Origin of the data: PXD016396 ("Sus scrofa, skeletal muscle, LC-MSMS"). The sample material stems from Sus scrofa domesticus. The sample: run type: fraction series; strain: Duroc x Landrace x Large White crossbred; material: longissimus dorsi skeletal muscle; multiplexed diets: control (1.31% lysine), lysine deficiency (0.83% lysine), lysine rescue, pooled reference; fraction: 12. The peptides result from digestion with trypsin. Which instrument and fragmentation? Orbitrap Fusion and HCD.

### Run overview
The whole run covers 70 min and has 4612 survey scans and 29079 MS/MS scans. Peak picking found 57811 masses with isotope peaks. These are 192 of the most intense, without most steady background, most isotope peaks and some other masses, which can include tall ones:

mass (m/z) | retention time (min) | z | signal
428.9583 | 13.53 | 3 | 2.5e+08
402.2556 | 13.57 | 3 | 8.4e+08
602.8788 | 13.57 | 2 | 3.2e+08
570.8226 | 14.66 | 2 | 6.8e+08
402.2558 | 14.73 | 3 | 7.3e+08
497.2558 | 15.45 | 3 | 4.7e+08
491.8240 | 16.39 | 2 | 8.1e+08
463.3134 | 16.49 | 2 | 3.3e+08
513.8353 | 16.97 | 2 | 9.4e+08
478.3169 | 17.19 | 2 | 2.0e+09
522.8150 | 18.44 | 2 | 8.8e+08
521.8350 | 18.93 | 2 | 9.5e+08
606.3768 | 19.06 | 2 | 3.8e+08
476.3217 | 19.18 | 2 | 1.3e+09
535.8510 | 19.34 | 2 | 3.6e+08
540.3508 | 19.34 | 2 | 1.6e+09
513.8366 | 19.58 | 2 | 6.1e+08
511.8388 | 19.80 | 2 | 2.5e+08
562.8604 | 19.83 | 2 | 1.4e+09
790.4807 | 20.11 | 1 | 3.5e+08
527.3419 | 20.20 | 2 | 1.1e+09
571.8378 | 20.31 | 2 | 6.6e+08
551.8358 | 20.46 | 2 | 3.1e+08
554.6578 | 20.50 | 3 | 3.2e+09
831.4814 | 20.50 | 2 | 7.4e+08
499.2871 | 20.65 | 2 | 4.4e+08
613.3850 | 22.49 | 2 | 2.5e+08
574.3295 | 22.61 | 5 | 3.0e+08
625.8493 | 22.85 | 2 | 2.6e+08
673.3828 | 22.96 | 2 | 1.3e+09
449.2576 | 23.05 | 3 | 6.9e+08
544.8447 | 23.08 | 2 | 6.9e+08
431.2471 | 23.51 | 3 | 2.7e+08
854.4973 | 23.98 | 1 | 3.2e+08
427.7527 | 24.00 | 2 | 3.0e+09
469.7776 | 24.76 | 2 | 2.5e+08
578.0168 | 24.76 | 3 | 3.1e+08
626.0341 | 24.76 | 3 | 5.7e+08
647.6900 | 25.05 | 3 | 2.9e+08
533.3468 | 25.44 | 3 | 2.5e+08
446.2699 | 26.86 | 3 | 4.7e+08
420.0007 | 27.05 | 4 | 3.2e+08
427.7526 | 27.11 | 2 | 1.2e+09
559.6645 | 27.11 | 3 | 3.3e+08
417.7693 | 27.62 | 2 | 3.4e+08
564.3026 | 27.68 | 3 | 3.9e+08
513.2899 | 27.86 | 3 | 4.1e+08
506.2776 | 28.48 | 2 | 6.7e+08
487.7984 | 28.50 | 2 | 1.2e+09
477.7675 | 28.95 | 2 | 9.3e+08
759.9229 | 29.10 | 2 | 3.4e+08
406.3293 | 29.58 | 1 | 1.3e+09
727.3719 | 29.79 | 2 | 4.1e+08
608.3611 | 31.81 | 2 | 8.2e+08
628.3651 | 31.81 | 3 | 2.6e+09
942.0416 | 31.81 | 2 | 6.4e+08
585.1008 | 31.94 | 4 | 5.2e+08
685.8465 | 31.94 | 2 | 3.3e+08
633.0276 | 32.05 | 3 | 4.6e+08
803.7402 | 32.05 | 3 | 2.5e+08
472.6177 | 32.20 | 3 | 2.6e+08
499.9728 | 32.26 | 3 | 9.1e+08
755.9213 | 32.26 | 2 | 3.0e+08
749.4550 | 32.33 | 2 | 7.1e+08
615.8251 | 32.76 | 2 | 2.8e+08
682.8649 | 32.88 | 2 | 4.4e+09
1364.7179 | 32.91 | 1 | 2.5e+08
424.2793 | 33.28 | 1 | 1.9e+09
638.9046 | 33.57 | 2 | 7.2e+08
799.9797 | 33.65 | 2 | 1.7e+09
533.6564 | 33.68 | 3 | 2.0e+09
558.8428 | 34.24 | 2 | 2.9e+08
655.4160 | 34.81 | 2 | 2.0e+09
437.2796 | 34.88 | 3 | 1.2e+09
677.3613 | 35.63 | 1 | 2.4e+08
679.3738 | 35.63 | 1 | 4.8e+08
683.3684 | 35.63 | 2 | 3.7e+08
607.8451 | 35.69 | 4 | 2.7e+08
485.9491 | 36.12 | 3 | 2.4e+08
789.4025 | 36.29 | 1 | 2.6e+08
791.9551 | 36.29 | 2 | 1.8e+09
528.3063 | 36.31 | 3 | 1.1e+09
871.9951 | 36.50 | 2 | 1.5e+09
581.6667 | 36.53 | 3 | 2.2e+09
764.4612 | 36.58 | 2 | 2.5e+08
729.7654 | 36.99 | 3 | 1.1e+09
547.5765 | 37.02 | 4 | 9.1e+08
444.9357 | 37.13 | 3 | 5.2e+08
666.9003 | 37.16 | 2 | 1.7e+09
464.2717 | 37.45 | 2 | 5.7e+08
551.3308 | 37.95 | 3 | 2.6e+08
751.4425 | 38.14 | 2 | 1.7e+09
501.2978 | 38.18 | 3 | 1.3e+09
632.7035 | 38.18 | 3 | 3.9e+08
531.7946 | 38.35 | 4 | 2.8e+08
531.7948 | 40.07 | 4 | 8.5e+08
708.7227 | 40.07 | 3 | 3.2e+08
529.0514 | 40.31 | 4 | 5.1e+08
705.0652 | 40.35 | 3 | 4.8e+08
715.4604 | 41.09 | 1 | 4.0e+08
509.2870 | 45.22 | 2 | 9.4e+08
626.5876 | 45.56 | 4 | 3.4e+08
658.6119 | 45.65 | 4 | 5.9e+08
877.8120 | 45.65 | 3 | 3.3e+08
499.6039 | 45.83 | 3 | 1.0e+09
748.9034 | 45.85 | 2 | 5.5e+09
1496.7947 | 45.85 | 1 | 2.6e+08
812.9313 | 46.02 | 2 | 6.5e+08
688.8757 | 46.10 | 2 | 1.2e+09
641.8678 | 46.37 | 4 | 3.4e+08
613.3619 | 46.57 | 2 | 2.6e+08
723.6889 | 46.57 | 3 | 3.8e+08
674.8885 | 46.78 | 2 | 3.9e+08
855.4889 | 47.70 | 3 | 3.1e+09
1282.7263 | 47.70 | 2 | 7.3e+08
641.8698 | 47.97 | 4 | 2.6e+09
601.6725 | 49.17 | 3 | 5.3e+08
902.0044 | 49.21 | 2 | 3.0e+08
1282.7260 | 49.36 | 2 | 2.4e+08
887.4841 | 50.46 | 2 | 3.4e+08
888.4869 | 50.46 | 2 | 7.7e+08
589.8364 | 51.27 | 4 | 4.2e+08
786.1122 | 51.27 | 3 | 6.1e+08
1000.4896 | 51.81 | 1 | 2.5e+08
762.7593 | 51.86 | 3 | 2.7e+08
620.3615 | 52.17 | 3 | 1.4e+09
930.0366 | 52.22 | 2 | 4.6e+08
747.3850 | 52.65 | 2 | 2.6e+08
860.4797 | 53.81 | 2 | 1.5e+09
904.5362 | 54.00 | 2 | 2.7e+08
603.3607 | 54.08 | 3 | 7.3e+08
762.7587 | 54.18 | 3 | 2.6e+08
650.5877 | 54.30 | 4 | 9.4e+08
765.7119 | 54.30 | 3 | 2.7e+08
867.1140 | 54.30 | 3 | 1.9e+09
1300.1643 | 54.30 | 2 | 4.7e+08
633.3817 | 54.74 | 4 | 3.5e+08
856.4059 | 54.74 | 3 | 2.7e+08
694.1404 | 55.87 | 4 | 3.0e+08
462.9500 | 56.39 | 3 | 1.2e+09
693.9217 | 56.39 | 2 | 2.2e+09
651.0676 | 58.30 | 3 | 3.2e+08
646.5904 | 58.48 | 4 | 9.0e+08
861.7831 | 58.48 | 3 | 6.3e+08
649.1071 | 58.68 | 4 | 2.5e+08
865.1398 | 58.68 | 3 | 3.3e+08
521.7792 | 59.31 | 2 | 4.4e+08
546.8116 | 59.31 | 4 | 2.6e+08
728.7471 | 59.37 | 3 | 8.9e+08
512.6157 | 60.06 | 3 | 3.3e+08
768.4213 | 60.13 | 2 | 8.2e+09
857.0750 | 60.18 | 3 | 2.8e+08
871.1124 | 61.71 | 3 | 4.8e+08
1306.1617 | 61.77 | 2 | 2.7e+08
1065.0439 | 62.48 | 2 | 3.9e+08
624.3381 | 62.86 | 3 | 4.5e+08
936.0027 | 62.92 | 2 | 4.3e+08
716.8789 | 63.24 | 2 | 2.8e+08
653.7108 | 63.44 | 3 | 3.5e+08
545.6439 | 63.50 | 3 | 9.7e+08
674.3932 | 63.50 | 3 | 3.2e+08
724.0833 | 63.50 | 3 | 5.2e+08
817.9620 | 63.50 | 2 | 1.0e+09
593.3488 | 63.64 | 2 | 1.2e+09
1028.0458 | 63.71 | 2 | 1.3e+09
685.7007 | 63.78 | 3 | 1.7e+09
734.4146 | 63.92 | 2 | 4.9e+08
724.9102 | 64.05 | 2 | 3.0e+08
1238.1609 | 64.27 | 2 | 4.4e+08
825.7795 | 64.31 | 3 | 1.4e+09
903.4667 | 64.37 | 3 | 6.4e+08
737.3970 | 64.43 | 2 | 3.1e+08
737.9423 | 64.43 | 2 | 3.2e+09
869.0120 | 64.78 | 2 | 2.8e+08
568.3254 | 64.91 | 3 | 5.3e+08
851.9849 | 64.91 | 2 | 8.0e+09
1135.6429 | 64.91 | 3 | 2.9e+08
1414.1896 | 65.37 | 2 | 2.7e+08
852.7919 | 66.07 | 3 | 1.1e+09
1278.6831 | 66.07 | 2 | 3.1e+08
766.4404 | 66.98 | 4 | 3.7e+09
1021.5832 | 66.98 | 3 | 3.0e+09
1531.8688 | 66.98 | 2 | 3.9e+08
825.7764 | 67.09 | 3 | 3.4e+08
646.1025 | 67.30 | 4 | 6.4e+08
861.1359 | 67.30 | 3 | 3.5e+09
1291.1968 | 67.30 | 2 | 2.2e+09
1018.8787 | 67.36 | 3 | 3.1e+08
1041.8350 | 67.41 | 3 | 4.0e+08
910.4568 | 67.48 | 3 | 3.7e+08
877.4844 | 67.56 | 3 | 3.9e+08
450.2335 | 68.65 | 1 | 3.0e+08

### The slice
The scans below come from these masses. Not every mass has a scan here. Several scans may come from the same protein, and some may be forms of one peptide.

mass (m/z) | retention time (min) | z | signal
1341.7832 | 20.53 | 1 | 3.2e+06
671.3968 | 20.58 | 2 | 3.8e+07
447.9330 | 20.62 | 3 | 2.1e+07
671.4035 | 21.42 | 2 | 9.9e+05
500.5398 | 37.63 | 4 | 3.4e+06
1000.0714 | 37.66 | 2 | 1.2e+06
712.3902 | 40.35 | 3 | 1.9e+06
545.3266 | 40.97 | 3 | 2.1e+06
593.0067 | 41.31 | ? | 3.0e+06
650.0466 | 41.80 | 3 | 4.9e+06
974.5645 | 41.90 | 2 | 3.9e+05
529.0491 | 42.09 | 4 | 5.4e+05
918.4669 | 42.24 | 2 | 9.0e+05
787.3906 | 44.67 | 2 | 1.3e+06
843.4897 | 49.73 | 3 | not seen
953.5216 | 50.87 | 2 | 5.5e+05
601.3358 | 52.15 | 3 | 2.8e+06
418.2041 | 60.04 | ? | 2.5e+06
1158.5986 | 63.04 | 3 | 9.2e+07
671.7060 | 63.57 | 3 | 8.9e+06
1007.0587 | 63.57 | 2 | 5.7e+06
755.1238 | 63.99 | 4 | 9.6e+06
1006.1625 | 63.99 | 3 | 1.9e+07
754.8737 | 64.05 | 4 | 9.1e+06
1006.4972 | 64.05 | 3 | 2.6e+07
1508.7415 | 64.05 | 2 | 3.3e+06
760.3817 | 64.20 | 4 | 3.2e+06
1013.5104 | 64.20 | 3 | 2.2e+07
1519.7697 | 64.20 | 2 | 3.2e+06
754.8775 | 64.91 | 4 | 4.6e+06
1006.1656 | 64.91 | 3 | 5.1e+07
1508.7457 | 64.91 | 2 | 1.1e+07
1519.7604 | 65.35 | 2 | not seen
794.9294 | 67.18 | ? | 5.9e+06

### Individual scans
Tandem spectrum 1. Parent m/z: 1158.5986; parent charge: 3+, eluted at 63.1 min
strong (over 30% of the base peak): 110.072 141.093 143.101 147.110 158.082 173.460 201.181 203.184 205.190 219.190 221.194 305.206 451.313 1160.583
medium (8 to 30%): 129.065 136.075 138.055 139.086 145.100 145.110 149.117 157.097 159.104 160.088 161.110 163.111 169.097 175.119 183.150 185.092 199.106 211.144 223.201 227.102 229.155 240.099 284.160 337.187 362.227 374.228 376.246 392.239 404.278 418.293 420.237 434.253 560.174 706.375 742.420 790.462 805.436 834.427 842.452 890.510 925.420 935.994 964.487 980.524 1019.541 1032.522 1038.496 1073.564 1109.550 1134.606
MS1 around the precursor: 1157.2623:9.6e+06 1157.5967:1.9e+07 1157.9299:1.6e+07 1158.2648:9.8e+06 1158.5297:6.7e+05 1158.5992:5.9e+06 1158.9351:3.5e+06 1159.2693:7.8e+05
Annotation: -
Call: unknown

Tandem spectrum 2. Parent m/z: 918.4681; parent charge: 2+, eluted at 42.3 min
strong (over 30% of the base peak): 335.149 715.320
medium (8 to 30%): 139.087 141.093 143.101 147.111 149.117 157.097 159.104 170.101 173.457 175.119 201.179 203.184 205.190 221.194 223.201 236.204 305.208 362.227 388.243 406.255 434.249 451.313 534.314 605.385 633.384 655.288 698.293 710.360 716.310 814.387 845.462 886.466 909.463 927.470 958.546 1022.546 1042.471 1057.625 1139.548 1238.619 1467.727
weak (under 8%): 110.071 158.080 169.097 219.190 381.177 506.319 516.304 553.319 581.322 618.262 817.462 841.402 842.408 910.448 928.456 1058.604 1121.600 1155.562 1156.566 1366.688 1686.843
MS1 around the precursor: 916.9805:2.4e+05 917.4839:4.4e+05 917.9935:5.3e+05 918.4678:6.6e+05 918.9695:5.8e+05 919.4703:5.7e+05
Annotation:
175.12 → y1
335.15 → y2
618.26 → y5
715.32 → y6
814.39 → y7
927.47 → y8
406.26 → b1
534.31 → b2
633.38 → b3
909.46 → b5
1022.55 → b6
1121.60 → b7
698.29 → y6-17
910.45 → y8-17
1139.55 → y10-64
1238.62 → y11-64
516.30 → b2-18
845.46 → b5-64
958.55 → b6-64
506.32 → a2
605.39 → a3
886.47 → precursor-64^2
169.10 → int PA
381.18 → int PPAD
Call: [iTRAQ8plex]-TQVM[Oxidation]ELVPPADC[Carbamidomethyl]R (0.99)
From: guanidinoacetate N-methyltransferase (GAMT, A0A8D1J9L9)

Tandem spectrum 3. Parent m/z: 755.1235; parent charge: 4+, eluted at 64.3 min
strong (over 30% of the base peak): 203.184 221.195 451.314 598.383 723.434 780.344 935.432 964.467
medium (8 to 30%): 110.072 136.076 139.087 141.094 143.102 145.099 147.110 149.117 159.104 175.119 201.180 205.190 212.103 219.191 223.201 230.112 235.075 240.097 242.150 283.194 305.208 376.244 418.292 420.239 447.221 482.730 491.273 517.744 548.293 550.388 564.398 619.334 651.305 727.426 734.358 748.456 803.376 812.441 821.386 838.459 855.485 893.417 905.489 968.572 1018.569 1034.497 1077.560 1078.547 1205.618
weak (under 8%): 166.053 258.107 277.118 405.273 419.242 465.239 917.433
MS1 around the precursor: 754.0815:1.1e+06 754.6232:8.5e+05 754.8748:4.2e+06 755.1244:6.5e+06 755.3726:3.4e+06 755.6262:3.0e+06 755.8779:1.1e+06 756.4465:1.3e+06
Annotation:
451.31 → y1
598.38 → y2
727.43 → y3
855.49 → y4
968.57 → y5
376.24 → b1
491.27 → b2
548.29 → b3
619.33 → b4
734.36 → b5
821.39 → b6
935.43 → b7
1034.50 → b8
838.46 → y4-17
419.24 → y4-18^2
803.38 → b6-18
917.43 → b7-18
305.21 → whole tag
Call: [iTRAQ8plex]-ADGAN[Deamidated]SNVFSM[Oxidation]FEQTQIQEFK[iTRAQ8plex] with an M+1 precursor (0.90)
From: MYL2 (MYL2, Q8MHY0)

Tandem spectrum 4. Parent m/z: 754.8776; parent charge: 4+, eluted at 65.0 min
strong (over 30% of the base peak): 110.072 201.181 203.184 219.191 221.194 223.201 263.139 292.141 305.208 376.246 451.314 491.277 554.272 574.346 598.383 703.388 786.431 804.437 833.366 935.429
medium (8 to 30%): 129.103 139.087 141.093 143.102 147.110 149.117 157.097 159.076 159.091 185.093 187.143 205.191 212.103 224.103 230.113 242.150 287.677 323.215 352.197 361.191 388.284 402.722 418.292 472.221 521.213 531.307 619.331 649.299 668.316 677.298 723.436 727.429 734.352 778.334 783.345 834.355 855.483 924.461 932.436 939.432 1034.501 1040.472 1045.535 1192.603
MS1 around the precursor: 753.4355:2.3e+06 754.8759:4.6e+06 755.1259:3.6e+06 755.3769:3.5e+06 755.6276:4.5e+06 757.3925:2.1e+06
Annotation:
451.31 → y1
598.38 → y2
727.43 → y3
855.48 → y4
376.25 → b1
491.28 → b2
619.33 → b4
734.35 → b5
935.43 → b7
1034.50 → b8
Call: [iTRAQ8plex]-ADGAN[Deamidated]SNVFSM[Oxidation]FEQTQIQEFK[iTRAQ8plex] (0.85); alternatively [iTRAQ8plex]-ADGANSN[Deamidated]VFSM[Oxidation]FEQTQIQEFK[iTRAQ8plex] (0.15)
From: MYL2 (MYL2, Q8MHY0)

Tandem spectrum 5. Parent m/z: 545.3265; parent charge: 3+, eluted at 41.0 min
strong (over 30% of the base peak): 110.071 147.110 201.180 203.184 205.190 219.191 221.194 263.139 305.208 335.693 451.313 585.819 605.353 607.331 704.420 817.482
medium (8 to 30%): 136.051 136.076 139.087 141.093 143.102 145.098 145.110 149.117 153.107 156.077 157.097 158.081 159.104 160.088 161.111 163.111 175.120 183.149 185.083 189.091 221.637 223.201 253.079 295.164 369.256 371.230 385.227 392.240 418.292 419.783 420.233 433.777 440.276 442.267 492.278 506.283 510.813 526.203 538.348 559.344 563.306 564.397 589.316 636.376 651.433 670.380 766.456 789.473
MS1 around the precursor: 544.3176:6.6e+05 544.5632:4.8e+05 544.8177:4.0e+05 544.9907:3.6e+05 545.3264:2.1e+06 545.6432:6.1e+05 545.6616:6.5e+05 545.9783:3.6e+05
Annotation:
451.31 → y1
538.35 → y2
651.43 → y3
766.46 → y4
442.27 → b1
221.64 → b1^2
670.38 → b3
335.69 → b3^2
385.23 → b4^2
492.28 → b6^2
817.48 → precursor^2
110.07 → imm H
Call: [iTRAQ8plex]-HLDVVDLSK[iTRAQ8plex] (0.99)
From: Leucine-rich repeat-containing protein 57 (A0A8D1WUH8)

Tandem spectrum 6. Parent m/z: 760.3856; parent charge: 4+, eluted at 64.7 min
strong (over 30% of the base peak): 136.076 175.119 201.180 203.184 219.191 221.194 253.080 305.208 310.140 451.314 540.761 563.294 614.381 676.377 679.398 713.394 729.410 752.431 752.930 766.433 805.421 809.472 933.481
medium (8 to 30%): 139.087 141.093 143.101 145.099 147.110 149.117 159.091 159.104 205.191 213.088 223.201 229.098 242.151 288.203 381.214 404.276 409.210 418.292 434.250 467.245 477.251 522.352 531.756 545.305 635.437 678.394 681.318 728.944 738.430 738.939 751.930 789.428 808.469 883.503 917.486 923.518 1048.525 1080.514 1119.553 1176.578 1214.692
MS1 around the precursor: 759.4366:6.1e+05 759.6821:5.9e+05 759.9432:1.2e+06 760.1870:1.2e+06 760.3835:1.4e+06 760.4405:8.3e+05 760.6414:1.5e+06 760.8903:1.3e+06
Annotation:
451.31 → y1
614.38 → y2
729.41 → y3
434.25 → b1
563.29 → b2
676.38 → b3
805.42 → b4
933.48 → b5
1080.51 → b6
310.14 → int PPD
409.21 → int PPDV
136.08 → imm Y
Call: [iTRAQ8plex]-EEIEQM[Oxidation]FAAFPPDVTGNLDYK[iTRAQ8plex] (0.99)
From: MYL2 (MYL2, Q8MHY0)

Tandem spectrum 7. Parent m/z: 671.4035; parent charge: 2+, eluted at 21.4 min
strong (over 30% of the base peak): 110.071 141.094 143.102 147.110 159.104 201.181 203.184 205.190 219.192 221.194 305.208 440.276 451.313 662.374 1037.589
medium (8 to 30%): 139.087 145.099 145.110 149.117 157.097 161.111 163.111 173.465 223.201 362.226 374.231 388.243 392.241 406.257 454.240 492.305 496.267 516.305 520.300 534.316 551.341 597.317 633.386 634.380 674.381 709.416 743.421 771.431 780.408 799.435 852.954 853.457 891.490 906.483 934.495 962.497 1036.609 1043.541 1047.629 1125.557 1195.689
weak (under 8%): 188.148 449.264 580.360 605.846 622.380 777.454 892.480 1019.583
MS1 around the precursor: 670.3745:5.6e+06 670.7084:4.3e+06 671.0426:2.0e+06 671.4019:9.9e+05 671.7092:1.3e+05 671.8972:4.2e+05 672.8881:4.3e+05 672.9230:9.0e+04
Annotation:
451.31 → y1
622.38 → y3
709.42 → y4
392.24 → b1
449.26 → b2
520.30 → b3
633.39 → b4
777.45 → b6
891.49 → b7
492.31 → a3
Call: [iTRAQ8plex]-SGAISGNK[iTRAQ8plex] (0.90)
From: Ig-like domain-containing protein (A0A8D0YXQ0)

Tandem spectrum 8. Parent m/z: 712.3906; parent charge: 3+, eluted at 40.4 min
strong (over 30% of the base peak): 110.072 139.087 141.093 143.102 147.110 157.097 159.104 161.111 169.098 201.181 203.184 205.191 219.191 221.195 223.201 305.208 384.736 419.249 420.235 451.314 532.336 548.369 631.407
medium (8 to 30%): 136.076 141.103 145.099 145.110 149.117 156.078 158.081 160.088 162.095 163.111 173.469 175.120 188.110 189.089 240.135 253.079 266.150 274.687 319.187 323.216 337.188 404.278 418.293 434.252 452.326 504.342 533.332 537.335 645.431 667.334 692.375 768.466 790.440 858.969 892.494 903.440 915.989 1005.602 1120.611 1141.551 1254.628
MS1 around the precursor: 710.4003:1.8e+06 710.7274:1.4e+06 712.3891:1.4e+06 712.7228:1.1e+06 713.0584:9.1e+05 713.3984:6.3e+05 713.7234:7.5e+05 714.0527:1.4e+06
Annotation:
903.44 → y5
1141.55 → y7
1254.63 → y8
858.97 → y12^2
419.25 → b1
532.34 → b2
631.41 → b3
768.47 → b4
384.74 → b4^2
504.34 → a2
110.07 → imm H
Call: [iTRAQ8plex]-NLVHIITHGEEK[iTRAQ8plex]D, carrying a sodium ion in place of a proton (+21.982 Da) at an undetermined site (0.55); alternatively other (0.45)
From: MYL2 (MYL2, Q8MHY0), if the peptide is right

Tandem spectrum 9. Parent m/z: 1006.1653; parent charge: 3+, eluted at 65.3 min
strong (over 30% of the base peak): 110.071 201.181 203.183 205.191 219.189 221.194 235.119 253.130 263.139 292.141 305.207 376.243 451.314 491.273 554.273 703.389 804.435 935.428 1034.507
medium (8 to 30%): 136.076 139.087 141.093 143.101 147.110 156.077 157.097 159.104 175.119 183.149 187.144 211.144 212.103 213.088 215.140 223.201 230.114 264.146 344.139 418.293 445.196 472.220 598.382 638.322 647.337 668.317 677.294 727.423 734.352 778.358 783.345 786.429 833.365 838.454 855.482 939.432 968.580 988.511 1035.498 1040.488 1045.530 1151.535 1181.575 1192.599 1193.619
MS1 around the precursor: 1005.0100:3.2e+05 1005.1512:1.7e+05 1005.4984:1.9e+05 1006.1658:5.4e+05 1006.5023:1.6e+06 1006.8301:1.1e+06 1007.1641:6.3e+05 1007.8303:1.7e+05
The same neutral mass as scan 4, at another charge and at about the same time. Shared peaks include that scan's b2, b5, b7, b8, y1, y2, y3 and y4.
Annotation:
451.31 → y1
598.38 → y2
727.42 → y3
855.48 → y4
376.24 → b1
491.27 → b2
734.35 → b5
935.43 → b7
1034.51 → b8
1181.58 → b9
838.45 → y4-17
Call: [iTRAQ8plex]-ADGAN[Deamidated]SNVFSM[Oxidation]FEQTQIQEFK[iTRAQ8plex] (0.90); alternatively [iTRAQ8plex]-ADGANSN[Deamidated]VFSM[Oxidation]FEQTQIQEFK[iTRAQ8plex] (0.05)
From: MYL2 (MYL2, Q8MHY0)

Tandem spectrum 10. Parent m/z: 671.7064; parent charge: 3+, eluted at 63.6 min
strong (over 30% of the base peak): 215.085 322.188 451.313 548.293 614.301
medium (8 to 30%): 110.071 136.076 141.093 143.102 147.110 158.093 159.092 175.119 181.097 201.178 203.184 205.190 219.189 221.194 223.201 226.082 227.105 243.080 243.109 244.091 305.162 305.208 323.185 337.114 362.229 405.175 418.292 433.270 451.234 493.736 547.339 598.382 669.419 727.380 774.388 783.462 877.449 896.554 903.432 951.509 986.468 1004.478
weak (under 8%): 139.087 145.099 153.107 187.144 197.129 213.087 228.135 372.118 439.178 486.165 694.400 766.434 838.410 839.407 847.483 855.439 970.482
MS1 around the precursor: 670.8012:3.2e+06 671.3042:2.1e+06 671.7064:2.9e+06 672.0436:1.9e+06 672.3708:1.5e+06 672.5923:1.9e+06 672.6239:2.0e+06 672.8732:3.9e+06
Annotation:
451.31 → y1
598.38 → y2
669.42 → y3
783.46 → y4
896.55 → y5
362.23 → b1
433.27 → b2
548.29 → b3
774.39 → b5
903.43 → b6
1004.48 → b7
766.43 → y4-17
986.47 → b7-18
305.21 → whole tag
Call: [iTRAQ8plex]-GADPEETILNAFK[iTRAQ8plex] (0.99)
From: MYL2 (MYL2, Q8MHY0)

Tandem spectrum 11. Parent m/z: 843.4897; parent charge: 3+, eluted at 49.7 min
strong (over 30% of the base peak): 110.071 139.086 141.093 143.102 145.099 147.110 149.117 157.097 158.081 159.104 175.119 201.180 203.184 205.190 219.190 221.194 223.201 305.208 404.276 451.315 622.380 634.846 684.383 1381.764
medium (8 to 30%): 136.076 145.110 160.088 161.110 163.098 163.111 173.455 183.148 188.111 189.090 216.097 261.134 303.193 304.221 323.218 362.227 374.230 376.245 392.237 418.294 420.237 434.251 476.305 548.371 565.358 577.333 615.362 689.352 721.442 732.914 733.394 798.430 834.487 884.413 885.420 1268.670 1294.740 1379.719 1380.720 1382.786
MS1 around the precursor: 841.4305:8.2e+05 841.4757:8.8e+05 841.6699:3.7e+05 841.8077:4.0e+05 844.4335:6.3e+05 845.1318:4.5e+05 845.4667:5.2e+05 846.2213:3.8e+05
Annotation:
451.32 → y1
565.36 → y2
622.38 → y3
721.44 → y4
404.28 → b1
476.31 → b3^2
577.33 → b5^2
1268.67 → b6
634.85 → b6^2
684.38 → b7^2
732.91 → b8^2
798.43 → b9^2
305.21 → whole tag
Call: [iTRAQ8plex]-VK[iTRAQ8plex]DSDDVPMVLVGNK[iTRAQ8plex] (0.99)
From: GTPase NRas (NRAS, Q2MJK3)

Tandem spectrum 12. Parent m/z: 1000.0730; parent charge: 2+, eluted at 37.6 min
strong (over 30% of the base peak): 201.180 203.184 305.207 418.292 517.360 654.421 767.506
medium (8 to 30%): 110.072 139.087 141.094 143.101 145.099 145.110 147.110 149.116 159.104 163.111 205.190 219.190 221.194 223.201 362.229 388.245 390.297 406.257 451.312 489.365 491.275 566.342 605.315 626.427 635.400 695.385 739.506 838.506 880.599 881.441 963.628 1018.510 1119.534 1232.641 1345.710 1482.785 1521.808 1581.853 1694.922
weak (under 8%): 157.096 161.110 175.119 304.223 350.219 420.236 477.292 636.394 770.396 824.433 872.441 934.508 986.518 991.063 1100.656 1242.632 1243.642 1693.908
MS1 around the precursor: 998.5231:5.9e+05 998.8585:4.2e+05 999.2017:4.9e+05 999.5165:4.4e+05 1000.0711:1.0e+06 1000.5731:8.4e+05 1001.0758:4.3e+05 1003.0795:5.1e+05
Annotation:
566.34 → y2
695.39 → y3
824.43 → y4
881.44 → y5
1018.51 → y6
1232.64 → y8
1345.71 → y9
1482.79 → y10
1581.85 → y11
418.29 → b1
517.36 → b2
654.42 → b3
767.51 → b4
880.60 → b5
963.63 → b6-18
390.30 → a1
489.37 → a2
626.43 → a3
739.51 → a4
991.06 → precursor-18^2
350.22 → int VHI
110.07 → imm H
Call: [iTRAQ8plex]-LVHIITHGEEK[iTRAQ8plex]D (0.99)
From: MYL2 (MYL2, Q8MHY0)

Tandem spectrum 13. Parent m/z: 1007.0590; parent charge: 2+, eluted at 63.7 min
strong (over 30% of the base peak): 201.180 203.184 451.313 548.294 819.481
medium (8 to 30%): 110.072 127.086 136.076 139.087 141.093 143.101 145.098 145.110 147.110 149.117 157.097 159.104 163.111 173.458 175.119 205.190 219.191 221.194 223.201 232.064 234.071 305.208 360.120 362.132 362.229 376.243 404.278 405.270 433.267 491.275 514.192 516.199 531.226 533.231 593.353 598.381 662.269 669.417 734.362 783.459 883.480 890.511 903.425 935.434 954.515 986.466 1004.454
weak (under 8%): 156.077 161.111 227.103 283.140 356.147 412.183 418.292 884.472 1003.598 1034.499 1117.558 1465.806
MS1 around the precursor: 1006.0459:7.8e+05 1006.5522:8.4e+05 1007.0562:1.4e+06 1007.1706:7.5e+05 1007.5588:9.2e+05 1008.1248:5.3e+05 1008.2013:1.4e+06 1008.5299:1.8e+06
The same neutral mass as scan 10, in a different charge state and at about the same time. Shared peaks include that scan's b1, b2, b3, b6, y1, y2, y3 and y4.
Annotation:
451.31 → y1
598.38 → y2
669.42 → y3
783.46 → y4
1465.81 → y10
362.23 → b1
433.27 → b2
548.29 → b3
903.43 → b6
1117.56 → b8
986.47 → b7-18
405.27 → a2
305.21 → whole tag
Call: [iTRAQ8plex]-GADPEETILNAFK[iTRAQ8plex] (0.99)
From: MYL2 (MYL2, Q8MHY0)

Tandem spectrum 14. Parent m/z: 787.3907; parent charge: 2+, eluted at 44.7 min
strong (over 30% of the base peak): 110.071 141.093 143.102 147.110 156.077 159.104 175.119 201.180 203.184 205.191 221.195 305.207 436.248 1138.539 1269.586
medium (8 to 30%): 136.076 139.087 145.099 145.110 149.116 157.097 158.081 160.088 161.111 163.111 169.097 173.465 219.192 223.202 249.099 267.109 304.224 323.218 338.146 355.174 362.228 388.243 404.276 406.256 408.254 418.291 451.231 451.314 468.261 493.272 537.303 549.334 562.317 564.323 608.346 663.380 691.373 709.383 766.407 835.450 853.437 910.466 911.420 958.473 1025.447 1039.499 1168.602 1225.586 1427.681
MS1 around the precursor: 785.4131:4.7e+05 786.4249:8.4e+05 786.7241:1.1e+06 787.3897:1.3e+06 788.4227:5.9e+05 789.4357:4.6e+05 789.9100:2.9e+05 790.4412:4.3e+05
Annotation:
175.12 → y1
911.42 → y8
1025.45 → y9
1138.54 → y10
436.25 → b1
549.33 → b2
663.38 → b3
835.45 → b5
408.25 → a1
Call: [iTRAQ8plex]-MLNATMC[Carbamidomethyl]ATTR (0.99)
From: Serine--tRNA ligase, cytoplasmic (SARS1, A0A287BJI6)

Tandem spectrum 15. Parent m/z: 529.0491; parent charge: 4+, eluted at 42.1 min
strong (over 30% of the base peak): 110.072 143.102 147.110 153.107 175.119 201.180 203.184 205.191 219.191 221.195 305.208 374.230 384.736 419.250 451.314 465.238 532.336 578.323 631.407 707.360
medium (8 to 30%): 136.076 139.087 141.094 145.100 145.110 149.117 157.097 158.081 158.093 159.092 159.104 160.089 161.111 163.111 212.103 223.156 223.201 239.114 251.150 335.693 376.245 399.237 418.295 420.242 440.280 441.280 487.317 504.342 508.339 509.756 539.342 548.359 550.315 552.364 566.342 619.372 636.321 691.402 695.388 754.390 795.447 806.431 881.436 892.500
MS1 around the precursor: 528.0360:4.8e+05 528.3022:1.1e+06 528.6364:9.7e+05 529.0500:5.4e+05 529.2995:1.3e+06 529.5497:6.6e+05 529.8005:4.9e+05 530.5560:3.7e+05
Against scan 12, the neutral mass is about 114.04 Da heavier. Shared peaks include scan 12's y2, y3 and y5. Moved by the same mass: that scan's b1 to 532.34 (b2 here), b2 to 631.41 (b3 here).
Annotation:
566.34 → y2
695.39 → y3
881.44 → y5
509.76 → y6^2
419.25 → b1
532.34 → b2
631.41 → b3
384.74 → b4^2
441.28 → b5^2
806.43 → y4-18
539.34 → b7-18^2
504.34 → a2
110.07 → imm H
Call: [iTRAQ8plex]-NLVHIITHGEEK[iTRAQ8plex]D (0.99)
From: MYL2 (MYL2, Q8MHY0)

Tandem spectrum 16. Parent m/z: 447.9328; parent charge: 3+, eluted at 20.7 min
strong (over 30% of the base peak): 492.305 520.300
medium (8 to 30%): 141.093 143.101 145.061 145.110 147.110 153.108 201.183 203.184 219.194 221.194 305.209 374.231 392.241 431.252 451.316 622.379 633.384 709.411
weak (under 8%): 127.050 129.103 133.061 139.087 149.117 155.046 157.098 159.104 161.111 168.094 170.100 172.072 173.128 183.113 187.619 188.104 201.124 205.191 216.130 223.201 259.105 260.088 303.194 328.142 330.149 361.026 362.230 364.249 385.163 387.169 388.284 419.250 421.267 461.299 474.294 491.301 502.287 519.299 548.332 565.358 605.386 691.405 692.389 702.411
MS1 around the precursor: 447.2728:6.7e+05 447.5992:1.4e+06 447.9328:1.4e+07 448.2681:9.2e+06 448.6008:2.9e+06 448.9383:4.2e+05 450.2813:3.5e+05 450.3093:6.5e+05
The same neutral mass as scan 7, in a different charge state. The peaks in common include scan 7's b1, b3, b4, y1, y3 and y4.
Annotation:
451.32 → y1
565.36 → y2
622.38 → y3
709.41 → y4
392.24 → b1
520.30 → b3
633.38 → b4
548.33 → y2-17
691.41 → y4-18
692.39 → y4-17
431.25 → b2-18
502.29 → b3-18
702.41 → b5-18
364.25 → a1
421.27 → a2
492.31 → a3
605.39 → a4
127.05 → int SG-18
145.06 → int SG
172.07 → int GN
173.13 → int IS-28
183.11 → int IS-18
201.12 → int IS
259.11 → int SGN
305.21 → whole tag
Call: [iTRAQ8plex]-SGAISGNK[iTRAQ8plex] (0.99)
From: Ig-like domain-containing protein (A0A8D0YXQ0)

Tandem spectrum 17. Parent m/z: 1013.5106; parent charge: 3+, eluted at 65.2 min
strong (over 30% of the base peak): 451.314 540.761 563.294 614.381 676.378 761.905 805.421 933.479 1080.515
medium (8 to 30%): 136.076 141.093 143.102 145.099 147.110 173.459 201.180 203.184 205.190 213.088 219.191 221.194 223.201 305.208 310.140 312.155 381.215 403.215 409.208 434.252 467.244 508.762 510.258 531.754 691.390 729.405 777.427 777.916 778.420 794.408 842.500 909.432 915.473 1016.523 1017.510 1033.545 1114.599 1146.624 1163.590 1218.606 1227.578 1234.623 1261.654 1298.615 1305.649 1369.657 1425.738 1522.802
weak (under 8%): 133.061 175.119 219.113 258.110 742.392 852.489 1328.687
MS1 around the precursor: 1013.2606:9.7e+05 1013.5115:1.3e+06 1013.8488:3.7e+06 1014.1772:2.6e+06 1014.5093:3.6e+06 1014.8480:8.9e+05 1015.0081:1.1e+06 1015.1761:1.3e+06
Same neutral mass as scan 6, in a different charge state and at about the same time. Shared peaks include scan 6's b2, b3, b4, b5, b6, y1, y2 and y3.
Annotation:
451.31 → y1
614.38 → y2
729.41 → y3
842.50 → y4
1114.60 → y7
1328.69 → y9
1425.74 → y10
1522.80 → y11
761.91 → y11^2
434.25 → b1
563.29 → b2
676.38 → b3
805.42 → b4
933.48 → b5
1080.52 → b6
1227.58 → b7
1298.62 → b8
1369.66 → b9
915.47 → b5-18
1163.59 → b7-64
1234.62 → b8-64
1305.65 → b9-64
777.43 → a4
213.09 → int PD
219.11 → int FA
310.14 → int PPD
312.16 → int PDV
409.21 → int PPDV
136.08 → imm Y
Call: [iTRAQ8plex]-EEIEQM[Oxidation]FAAFPPDVTGNLDYK[iTRAQ8plex] (0.99)
From: MYL2 (MYL2, Q8MHY0)

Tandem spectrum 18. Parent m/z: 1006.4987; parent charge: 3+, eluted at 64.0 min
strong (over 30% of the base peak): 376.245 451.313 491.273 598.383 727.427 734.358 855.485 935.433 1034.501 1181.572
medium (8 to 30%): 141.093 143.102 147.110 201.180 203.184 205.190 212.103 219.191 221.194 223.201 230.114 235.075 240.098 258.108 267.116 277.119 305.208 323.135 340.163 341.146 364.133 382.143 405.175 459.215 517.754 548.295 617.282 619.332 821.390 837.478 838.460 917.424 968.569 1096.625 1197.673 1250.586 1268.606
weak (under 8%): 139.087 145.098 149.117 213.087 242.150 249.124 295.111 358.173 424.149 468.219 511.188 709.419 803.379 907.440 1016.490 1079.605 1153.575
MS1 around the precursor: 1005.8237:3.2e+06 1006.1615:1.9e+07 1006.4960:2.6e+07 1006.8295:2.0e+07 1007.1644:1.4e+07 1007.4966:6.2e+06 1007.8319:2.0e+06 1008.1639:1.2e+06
Annotation:
451.31 → y1
598.38 → y2
727.43 → y3
855.49 → y4
968.57 → y5
1096.63 → y6
1197.67 → y7
376.25 → b1
491.27 → b2
548.30 → b3
619.33 → b4
734.36 → b5
821.39 → b6
935.43 → b7
1034.50 → b8
1181.57 → b9
1268.61 → b10
709.42 → y3-18
837.48 → y4-18
838.46 → y4-17
1079.61 → y6-17
803.38 → b6-18
917.42 → b7-18
1016.49 → b8-18
1250.59 → b10-18
907.44 → a7
1153.58 → a9
212.10 → int QT-18
230.11 → int QT
235.08 → int SM[Oxidation]
240.10 → int EQ-18
242.15 → int QI
249.12 → int FE-28
258.11 → int EQ
267.12 → int M[Oxidation]F-28
277.12 → int FE
295.11 → int M[Oxidation]F
340.16 → int QTQ-18
358.17 → int QTQ
364.13 → int FSM[Oxidation]-18
382.14 → int FSM[Oxidation]
405.18 → int FEQ
424.15 → int M[Oxidation]FE
Call: [iTRAQ8plex]-ADGAN[Deamidated]SNVFSM[Oxidation]FEQTQIQEFK[iTRAQ8plex] with an M+1 precursor (0.90)
From: MYL2 (MYL2, Q8MHY0)

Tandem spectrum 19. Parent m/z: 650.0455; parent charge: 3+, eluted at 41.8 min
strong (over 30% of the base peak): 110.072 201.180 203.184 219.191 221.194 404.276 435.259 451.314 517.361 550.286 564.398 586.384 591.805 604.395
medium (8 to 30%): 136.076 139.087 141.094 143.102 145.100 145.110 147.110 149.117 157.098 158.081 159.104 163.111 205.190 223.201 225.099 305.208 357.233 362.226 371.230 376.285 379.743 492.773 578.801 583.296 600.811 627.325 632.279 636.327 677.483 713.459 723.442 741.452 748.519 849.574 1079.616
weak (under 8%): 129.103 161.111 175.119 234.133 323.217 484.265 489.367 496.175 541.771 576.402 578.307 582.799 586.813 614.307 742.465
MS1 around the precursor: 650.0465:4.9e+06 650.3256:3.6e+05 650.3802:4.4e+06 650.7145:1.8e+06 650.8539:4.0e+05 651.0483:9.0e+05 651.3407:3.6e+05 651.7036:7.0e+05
Annotation:
451.31 → y1
564.40 → y2
677.48 → y3
748.52 → y4
849.57 → y5
1079.62 → y7
404.28 → b1
517.36 → b2
604.40 → b3
741.45 → b4
371.23 → b4^2
435.26 → b5^2
492.77 → b6^2
550.29 → b7^2
600.81 → b8^2
636.33 → b9^2
586.38 → b3-18
723.44 → b4-18
362.23 → b4-18^2
484.27 → b6-17^2
541.77 → b7-17^2
591.81 → b8-18^2
627.33 → b9-18^2
376.29 → a1
489.37 → a2
576.40 → a3
713.46 → a4
225.10 → int SH
496.18 → int HQDD
110.07 → imm H
Call: [iTRAQ8plex]-VLSHQDDTALLK[iTRAQ8plex] (0.99)
From: Cullin-5 (CUL5, A0A8D0JSD3)

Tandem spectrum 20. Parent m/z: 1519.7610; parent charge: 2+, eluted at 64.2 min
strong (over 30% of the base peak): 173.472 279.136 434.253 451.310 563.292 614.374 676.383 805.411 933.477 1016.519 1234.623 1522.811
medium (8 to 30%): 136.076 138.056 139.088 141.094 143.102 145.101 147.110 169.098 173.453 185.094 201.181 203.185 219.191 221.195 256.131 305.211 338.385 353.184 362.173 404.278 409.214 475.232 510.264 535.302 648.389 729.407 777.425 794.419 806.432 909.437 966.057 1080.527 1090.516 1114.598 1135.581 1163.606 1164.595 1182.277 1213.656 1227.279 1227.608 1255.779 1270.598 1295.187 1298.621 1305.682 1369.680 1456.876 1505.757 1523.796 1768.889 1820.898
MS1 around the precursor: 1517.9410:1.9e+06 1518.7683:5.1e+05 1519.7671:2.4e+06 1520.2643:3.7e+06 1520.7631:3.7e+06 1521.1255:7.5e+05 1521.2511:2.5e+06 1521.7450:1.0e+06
Same neutral mass as scan 17, at another charge. Shared peaks include scan 17's b6, b8, b9, y1, y2, y3, y7 and y11.
Annotation:
451.31 → y1
614.37 → y2
729.41 → y3
1114.60 → y7
1213.66 → y8
1522.81 → y11
434.25 → b1
563.29 → b2
676.38 → b3
805.41 → b4
933.48 → b5
1080.53 → b6
1227.61 → b7
1298.62 → b8
1369.68 → b9
1505.76 → y11-17
1016.52 → b6-64
1234.62 → b8-64
535.30 → a2
648.39 → a3
777.43 → a4
136.08 → imm Y
305.21 → whole tag
Call: [iTRAQ8plex]-EEIEQM[Oxidation]FAAFPPDVTGNLDYK[iTRAQ8plex] (0.99)
From: MYL2 (MYL2, Q8MHY0)

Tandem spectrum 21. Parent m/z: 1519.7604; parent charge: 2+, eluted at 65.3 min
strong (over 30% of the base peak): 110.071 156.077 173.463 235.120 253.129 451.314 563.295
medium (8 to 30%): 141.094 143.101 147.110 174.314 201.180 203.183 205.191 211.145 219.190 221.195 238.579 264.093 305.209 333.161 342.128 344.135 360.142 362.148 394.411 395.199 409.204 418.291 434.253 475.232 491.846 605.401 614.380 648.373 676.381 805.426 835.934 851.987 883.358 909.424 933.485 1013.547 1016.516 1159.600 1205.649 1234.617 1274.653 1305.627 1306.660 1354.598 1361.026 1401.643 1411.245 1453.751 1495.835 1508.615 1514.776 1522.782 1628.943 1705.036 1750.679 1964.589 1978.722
Same precursor as scan 20. Recurring here: that scan's b1, b2, b3, b4, b5, y1, y2 and y11.
Annotation:
451.31 → y1
614.38 → y2
1013.55 → y6
1522.78 → y11
434.25 → b1
563.30 → b2
676.38 → b3
805.43 → b4
933.49 → b5
1016.52 → b6-64
1234.62 → b8-64
648.37 → a3
305.21 → whole tag
Call: [iTRAQ8plex]-EEIEQM[Oxidation]FAAFPPDVTGNLDYK[iTRAQ8plex] (0.85); alternatively other (0.15)
From: MYL2 (MYL2, Q8MHY0)

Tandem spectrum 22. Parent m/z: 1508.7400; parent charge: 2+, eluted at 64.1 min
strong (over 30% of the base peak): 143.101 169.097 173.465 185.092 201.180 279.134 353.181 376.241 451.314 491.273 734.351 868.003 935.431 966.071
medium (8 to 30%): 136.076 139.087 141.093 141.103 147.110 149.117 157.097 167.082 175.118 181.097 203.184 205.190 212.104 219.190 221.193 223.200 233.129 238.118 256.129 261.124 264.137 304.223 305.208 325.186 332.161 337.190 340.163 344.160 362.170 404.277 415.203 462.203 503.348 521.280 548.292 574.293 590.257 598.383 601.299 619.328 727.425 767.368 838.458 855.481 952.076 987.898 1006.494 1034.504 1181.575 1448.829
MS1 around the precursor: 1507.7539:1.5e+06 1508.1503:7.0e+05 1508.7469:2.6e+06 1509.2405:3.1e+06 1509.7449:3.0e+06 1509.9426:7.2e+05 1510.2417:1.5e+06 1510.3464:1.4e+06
Same neutral mass as scan 9, at another charge. The peaks in common include that scan's b5, b7, b8, b9, y1, y2, y3 and y4.
Annotation:
451.31 → y1
598.38 → y2
727.43 → y3
855.48 → y4
376.24 → b1
491.27 → b2
548.29 → b3
619.33 → b4
734.35 → b5
935.43 → b7
1034.50 → b8
1181.58 → b9
838.46 → y4-17
305.21 → whole tag
Call: [iTRAQ8plex]-ADGAN[Deamidated]SNVFSM[Oxidation]FEQTQIQEFK[iTRAQ8plex] (0.95)
From: MYL2 (MYL2, Q8MHY0)

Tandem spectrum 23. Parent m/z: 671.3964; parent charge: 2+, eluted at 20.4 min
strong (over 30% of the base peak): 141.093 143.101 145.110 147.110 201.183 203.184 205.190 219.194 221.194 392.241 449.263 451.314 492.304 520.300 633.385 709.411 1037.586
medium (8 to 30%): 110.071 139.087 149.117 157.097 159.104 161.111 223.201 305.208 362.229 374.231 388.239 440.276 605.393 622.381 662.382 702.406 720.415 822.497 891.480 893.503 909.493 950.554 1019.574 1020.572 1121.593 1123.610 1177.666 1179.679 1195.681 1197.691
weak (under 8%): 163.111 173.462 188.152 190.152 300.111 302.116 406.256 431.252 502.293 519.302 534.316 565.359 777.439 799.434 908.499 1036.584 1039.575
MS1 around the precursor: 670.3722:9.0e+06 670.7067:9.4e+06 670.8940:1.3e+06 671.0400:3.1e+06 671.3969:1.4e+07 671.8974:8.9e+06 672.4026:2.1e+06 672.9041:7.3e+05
The same neutral mass as scan 16, in a different charge state and at about the same time. The peaks in common include scan 16's b1, b3, b4, y1, y2, y3 and y4.
Annotation:
451.31 → y1
565.36 → y2
622.38 → y3
709.41 → y4
822.50 → y5
950.55 → y7
392.24 → b1
449.26 → b2
520.30 → b3
633.39 → b4
720.42 → b5
777.44 → b6
891.48 → b7
431.25 → b2-18
502.29 → b3-18
702.41 → b5-18
492.30 → a3
605.39 → a4
Call: [iTRAQ8plex]-SGAISGNK[iTRAQ8plex] (0.99)
From: Ig-like domain-containing protein (A0A8D0YXQ0)

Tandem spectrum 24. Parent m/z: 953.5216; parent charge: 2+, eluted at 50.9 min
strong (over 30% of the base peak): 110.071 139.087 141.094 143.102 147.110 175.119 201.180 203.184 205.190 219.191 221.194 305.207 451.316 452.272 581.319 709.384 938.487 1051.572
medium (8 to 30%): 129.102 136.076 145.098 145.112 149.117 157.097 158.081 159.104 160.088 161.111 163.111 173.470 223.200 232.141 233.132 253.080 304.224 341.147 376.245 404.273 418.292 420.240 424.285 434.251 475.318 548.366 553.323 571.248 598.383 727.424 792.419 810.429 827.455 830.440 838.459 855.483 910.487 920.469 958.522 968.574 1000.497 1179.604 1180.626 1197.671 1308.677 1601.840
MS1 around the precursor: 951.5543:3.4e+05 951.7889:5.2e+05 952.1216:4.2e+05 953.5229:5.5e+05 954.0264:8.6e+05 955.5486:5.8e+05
Relative to scan 22, the neutral mass is about 1110.44 Da lighter. Shared peaks include that scan's y1, y2, y3 and y4.
Annotation:
451.32 → y1
598.38 → y2
727.42 → y3
855.48 → y4
968.57 → y5
1197.67 → y7
581.32 → b2
709.38 → b3
810.43 → b4
938.49 → b5
1051.57 → b6
1308.68 → b8
838.46 → y4-17
792.42 → b4-18
920.47 → b5-18
424.29 → a1
553.32 → a2
910.49 → a5
Call: [iTRAQ8plex]-FEQTQIQEFK[iTRAQ8plex] (0.99)
From: MYL2 (MYL2, Q8MHY0)

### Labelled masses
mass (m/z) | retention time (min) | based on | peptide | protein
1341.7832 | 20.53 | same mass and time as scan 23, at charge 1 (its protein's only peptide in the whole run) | [iTRAQ8plex]-SGAISGNK[iTRAQ8plex] | Ig-like domain-containing protein (A0A8D0YXQ0) (rests on one peptide)
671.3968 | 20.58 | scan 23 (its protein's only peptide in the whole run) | [iTRAQ8plex]-SGAISGNK[iTRAQ8plex] | Ig-like domain-containing protein (A0A8D0YXQ0) (rests on one peptide)
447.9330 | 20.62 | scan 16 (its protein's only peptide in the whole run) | [iTRAQ8plex]-SGAISGNK[iTRAQ8plex] | Ig-like domain-containing protein (A0A8D0YXQ0) (rests on one peptide)
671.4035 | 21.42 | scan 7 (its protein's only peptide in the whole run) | [iTRAQ8plex]-SGAISGNK[iTRAQ8plex] | Ig-like domain-containing protein (A0A8D0YXQ0) (rests on one peptide)
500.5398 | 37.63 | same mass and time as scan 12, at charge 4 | [iTRAQ8plex]-LVHIITHGEEK[iTRAQ8plex]D | MYL2
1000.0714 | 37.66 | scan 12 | [iTRAQ8plex]-LVHIITHGEEK[iTRAQ8plex]D | MYL2
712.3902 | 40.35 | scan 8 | [iTRAQ8plex]-NLVHIITHGEEK[iTRAQ8plex]D plus a sodium ion in place of a proton (+21.982 Da), site not determined (uncertain) | MYL2, if the peptide is right
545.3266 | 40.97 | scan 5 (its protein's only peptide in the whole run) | [iTRAQ8plex]-HLDVVDLSK[iTRAQ8plex] | Leucine-rich repeat-containing protein 57 (A0A8D1WUH8) (rests on one peptide)
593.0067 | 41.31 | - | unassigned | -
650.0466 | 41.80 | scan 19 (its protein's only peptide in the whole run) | [iTRAQ8plex]-VLSHQDDTALLK[iTRAQ8plex] | CUL5 (rests on one peptide)
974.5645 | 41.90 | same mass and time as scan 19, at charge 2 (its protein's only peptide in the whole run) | [iTRAQ8plex]-VLSHQDDTALLK[iTRAQ8plex] | CUL5 (rests on one peptide)
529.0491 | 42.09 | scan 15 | [iTRAQ8plex]-NLVHIITHGEEK[iTRAQ8plex]D | MYL2
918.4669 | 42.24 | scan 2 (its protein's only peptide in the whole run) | [iTRAQ8plex]-TQVM[Oxidation]ELVPPADC[Carbamidomethyl]R | GAMT (rests on one peptide)
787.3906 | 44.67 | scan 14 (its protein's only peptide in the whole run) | [iTRAQ8plex]-MLNATMC[Carbamidomethyl]ATTR | SARS1 (rests on one peptide)
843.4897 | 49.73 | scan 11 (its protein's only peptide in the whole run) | [iTRAQ8plex]-VK[iTRAQ8plex]DSDDVPMVLVGNK[iTRAQ8plex] | NRAS (rests on one peptide)
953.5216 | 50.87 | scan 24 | [iTRAQ8plex]-FEQTQIQEFK[iTRAQ8plex] | MYL2
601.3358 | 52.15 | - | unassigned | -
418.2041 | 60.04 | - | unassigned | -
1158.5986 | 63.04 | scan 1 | unassigned | -
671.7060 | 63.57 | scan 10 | [iTRAQ8plex]-GADPEETILNAFK[iTRAQ8plex] | MYL2
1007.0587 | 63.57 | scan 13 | [iTRAQ8plex]-GADPEETILNAFK[iTRAQ8plex] | MYL2
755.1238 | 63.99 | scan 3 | [iTRAQ8plex]-ADGAN[Deamidated]SNVFSM[Oxidation]FEQTQIQEFK[iTRAQ8plex] with an M+1 precursor | MYL2
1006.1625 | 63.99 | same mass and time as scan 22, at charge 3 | [iTRAQ8plex]-ADGAN[Deamidated]SNVFSM[Oxidation]FEQTQIQEFK[iTRAQ8plex] | MYL2
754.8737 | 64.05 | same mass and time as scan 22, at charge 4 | [iTRAQ8plex]-ADGAN[Deamidated]SNVFSM[Oxidation]FEQTQIQEFK[iTRAQ8plex] | MYL2
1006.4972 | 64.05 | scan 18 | [iTRAQ8plex]-ADGAN[Deamidated]SNVFSM[Oxidation]FEQTQIQEFK[iTRAQ8plex] with an M+1 precursor | MYL2
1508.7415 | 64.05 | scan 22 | [iTRAQ8plex]-ADGAN[Deamidated]SNVFSM[Oxidation]FEQTQIQEFK[iTRAQ8plex] | MYL2
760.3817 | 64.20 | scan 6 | [iTRAQ8plex]-EEIEQM[Oxidation]FAAFPPDVTGNLDYK[iTRAQ8plex] | MYL2
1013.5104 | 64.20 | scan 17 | [iTRAQ8plex]-EEIEQM[Oxidation]FAAFPPDVTGNLDYK[iTRAQ8plex] | MYL2
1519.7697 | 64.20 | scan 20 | [iTRAQ8plex]-EEIEQM[Oxidation]FAAFPPDVTGNLDYK[iTRAQ8plex] | MYL2
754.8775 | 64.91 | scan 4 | [iTRAQ8plex]-ADGAN[Deamidated]SNVFSM[Oxidation]FEQTQIQEFK[iTRAQ8plex] (site uncertain) | MYL2
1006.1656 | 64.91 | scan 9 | [iTRAQ8plex]-ADGAN[Deamidated]SNVFSM[Oxidation]FEQTQIQEFK[iTRAQ8plex] (site uncertain) | MYL2
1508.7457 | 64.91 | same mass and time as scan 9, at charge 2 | [iTRAQ8plex]-ADGAN[Deamidated]SNVFSM[Oxidation]FEQTQIQEFK[iTRAQ8plex] (site uncertain) | MYL2
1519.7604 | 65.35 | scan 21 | [iTRAQ8plex]-EEIEQM[Oxidation]FAAFPPDVTGNLDYK[iTRAQ8plex] | MYL2
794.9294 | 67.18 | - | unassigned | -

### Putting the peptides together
- Scans 3, 4, 6, 9, 10, 12, 13, 15, 17, 18, 20, 21, 22 and 24: 6 peptides of MYL2 (MYL2, Q8MHY0). These scans cover residues 10-30, 92-104 and 133-166 of its 166 residues. Scan 8 may belong here too.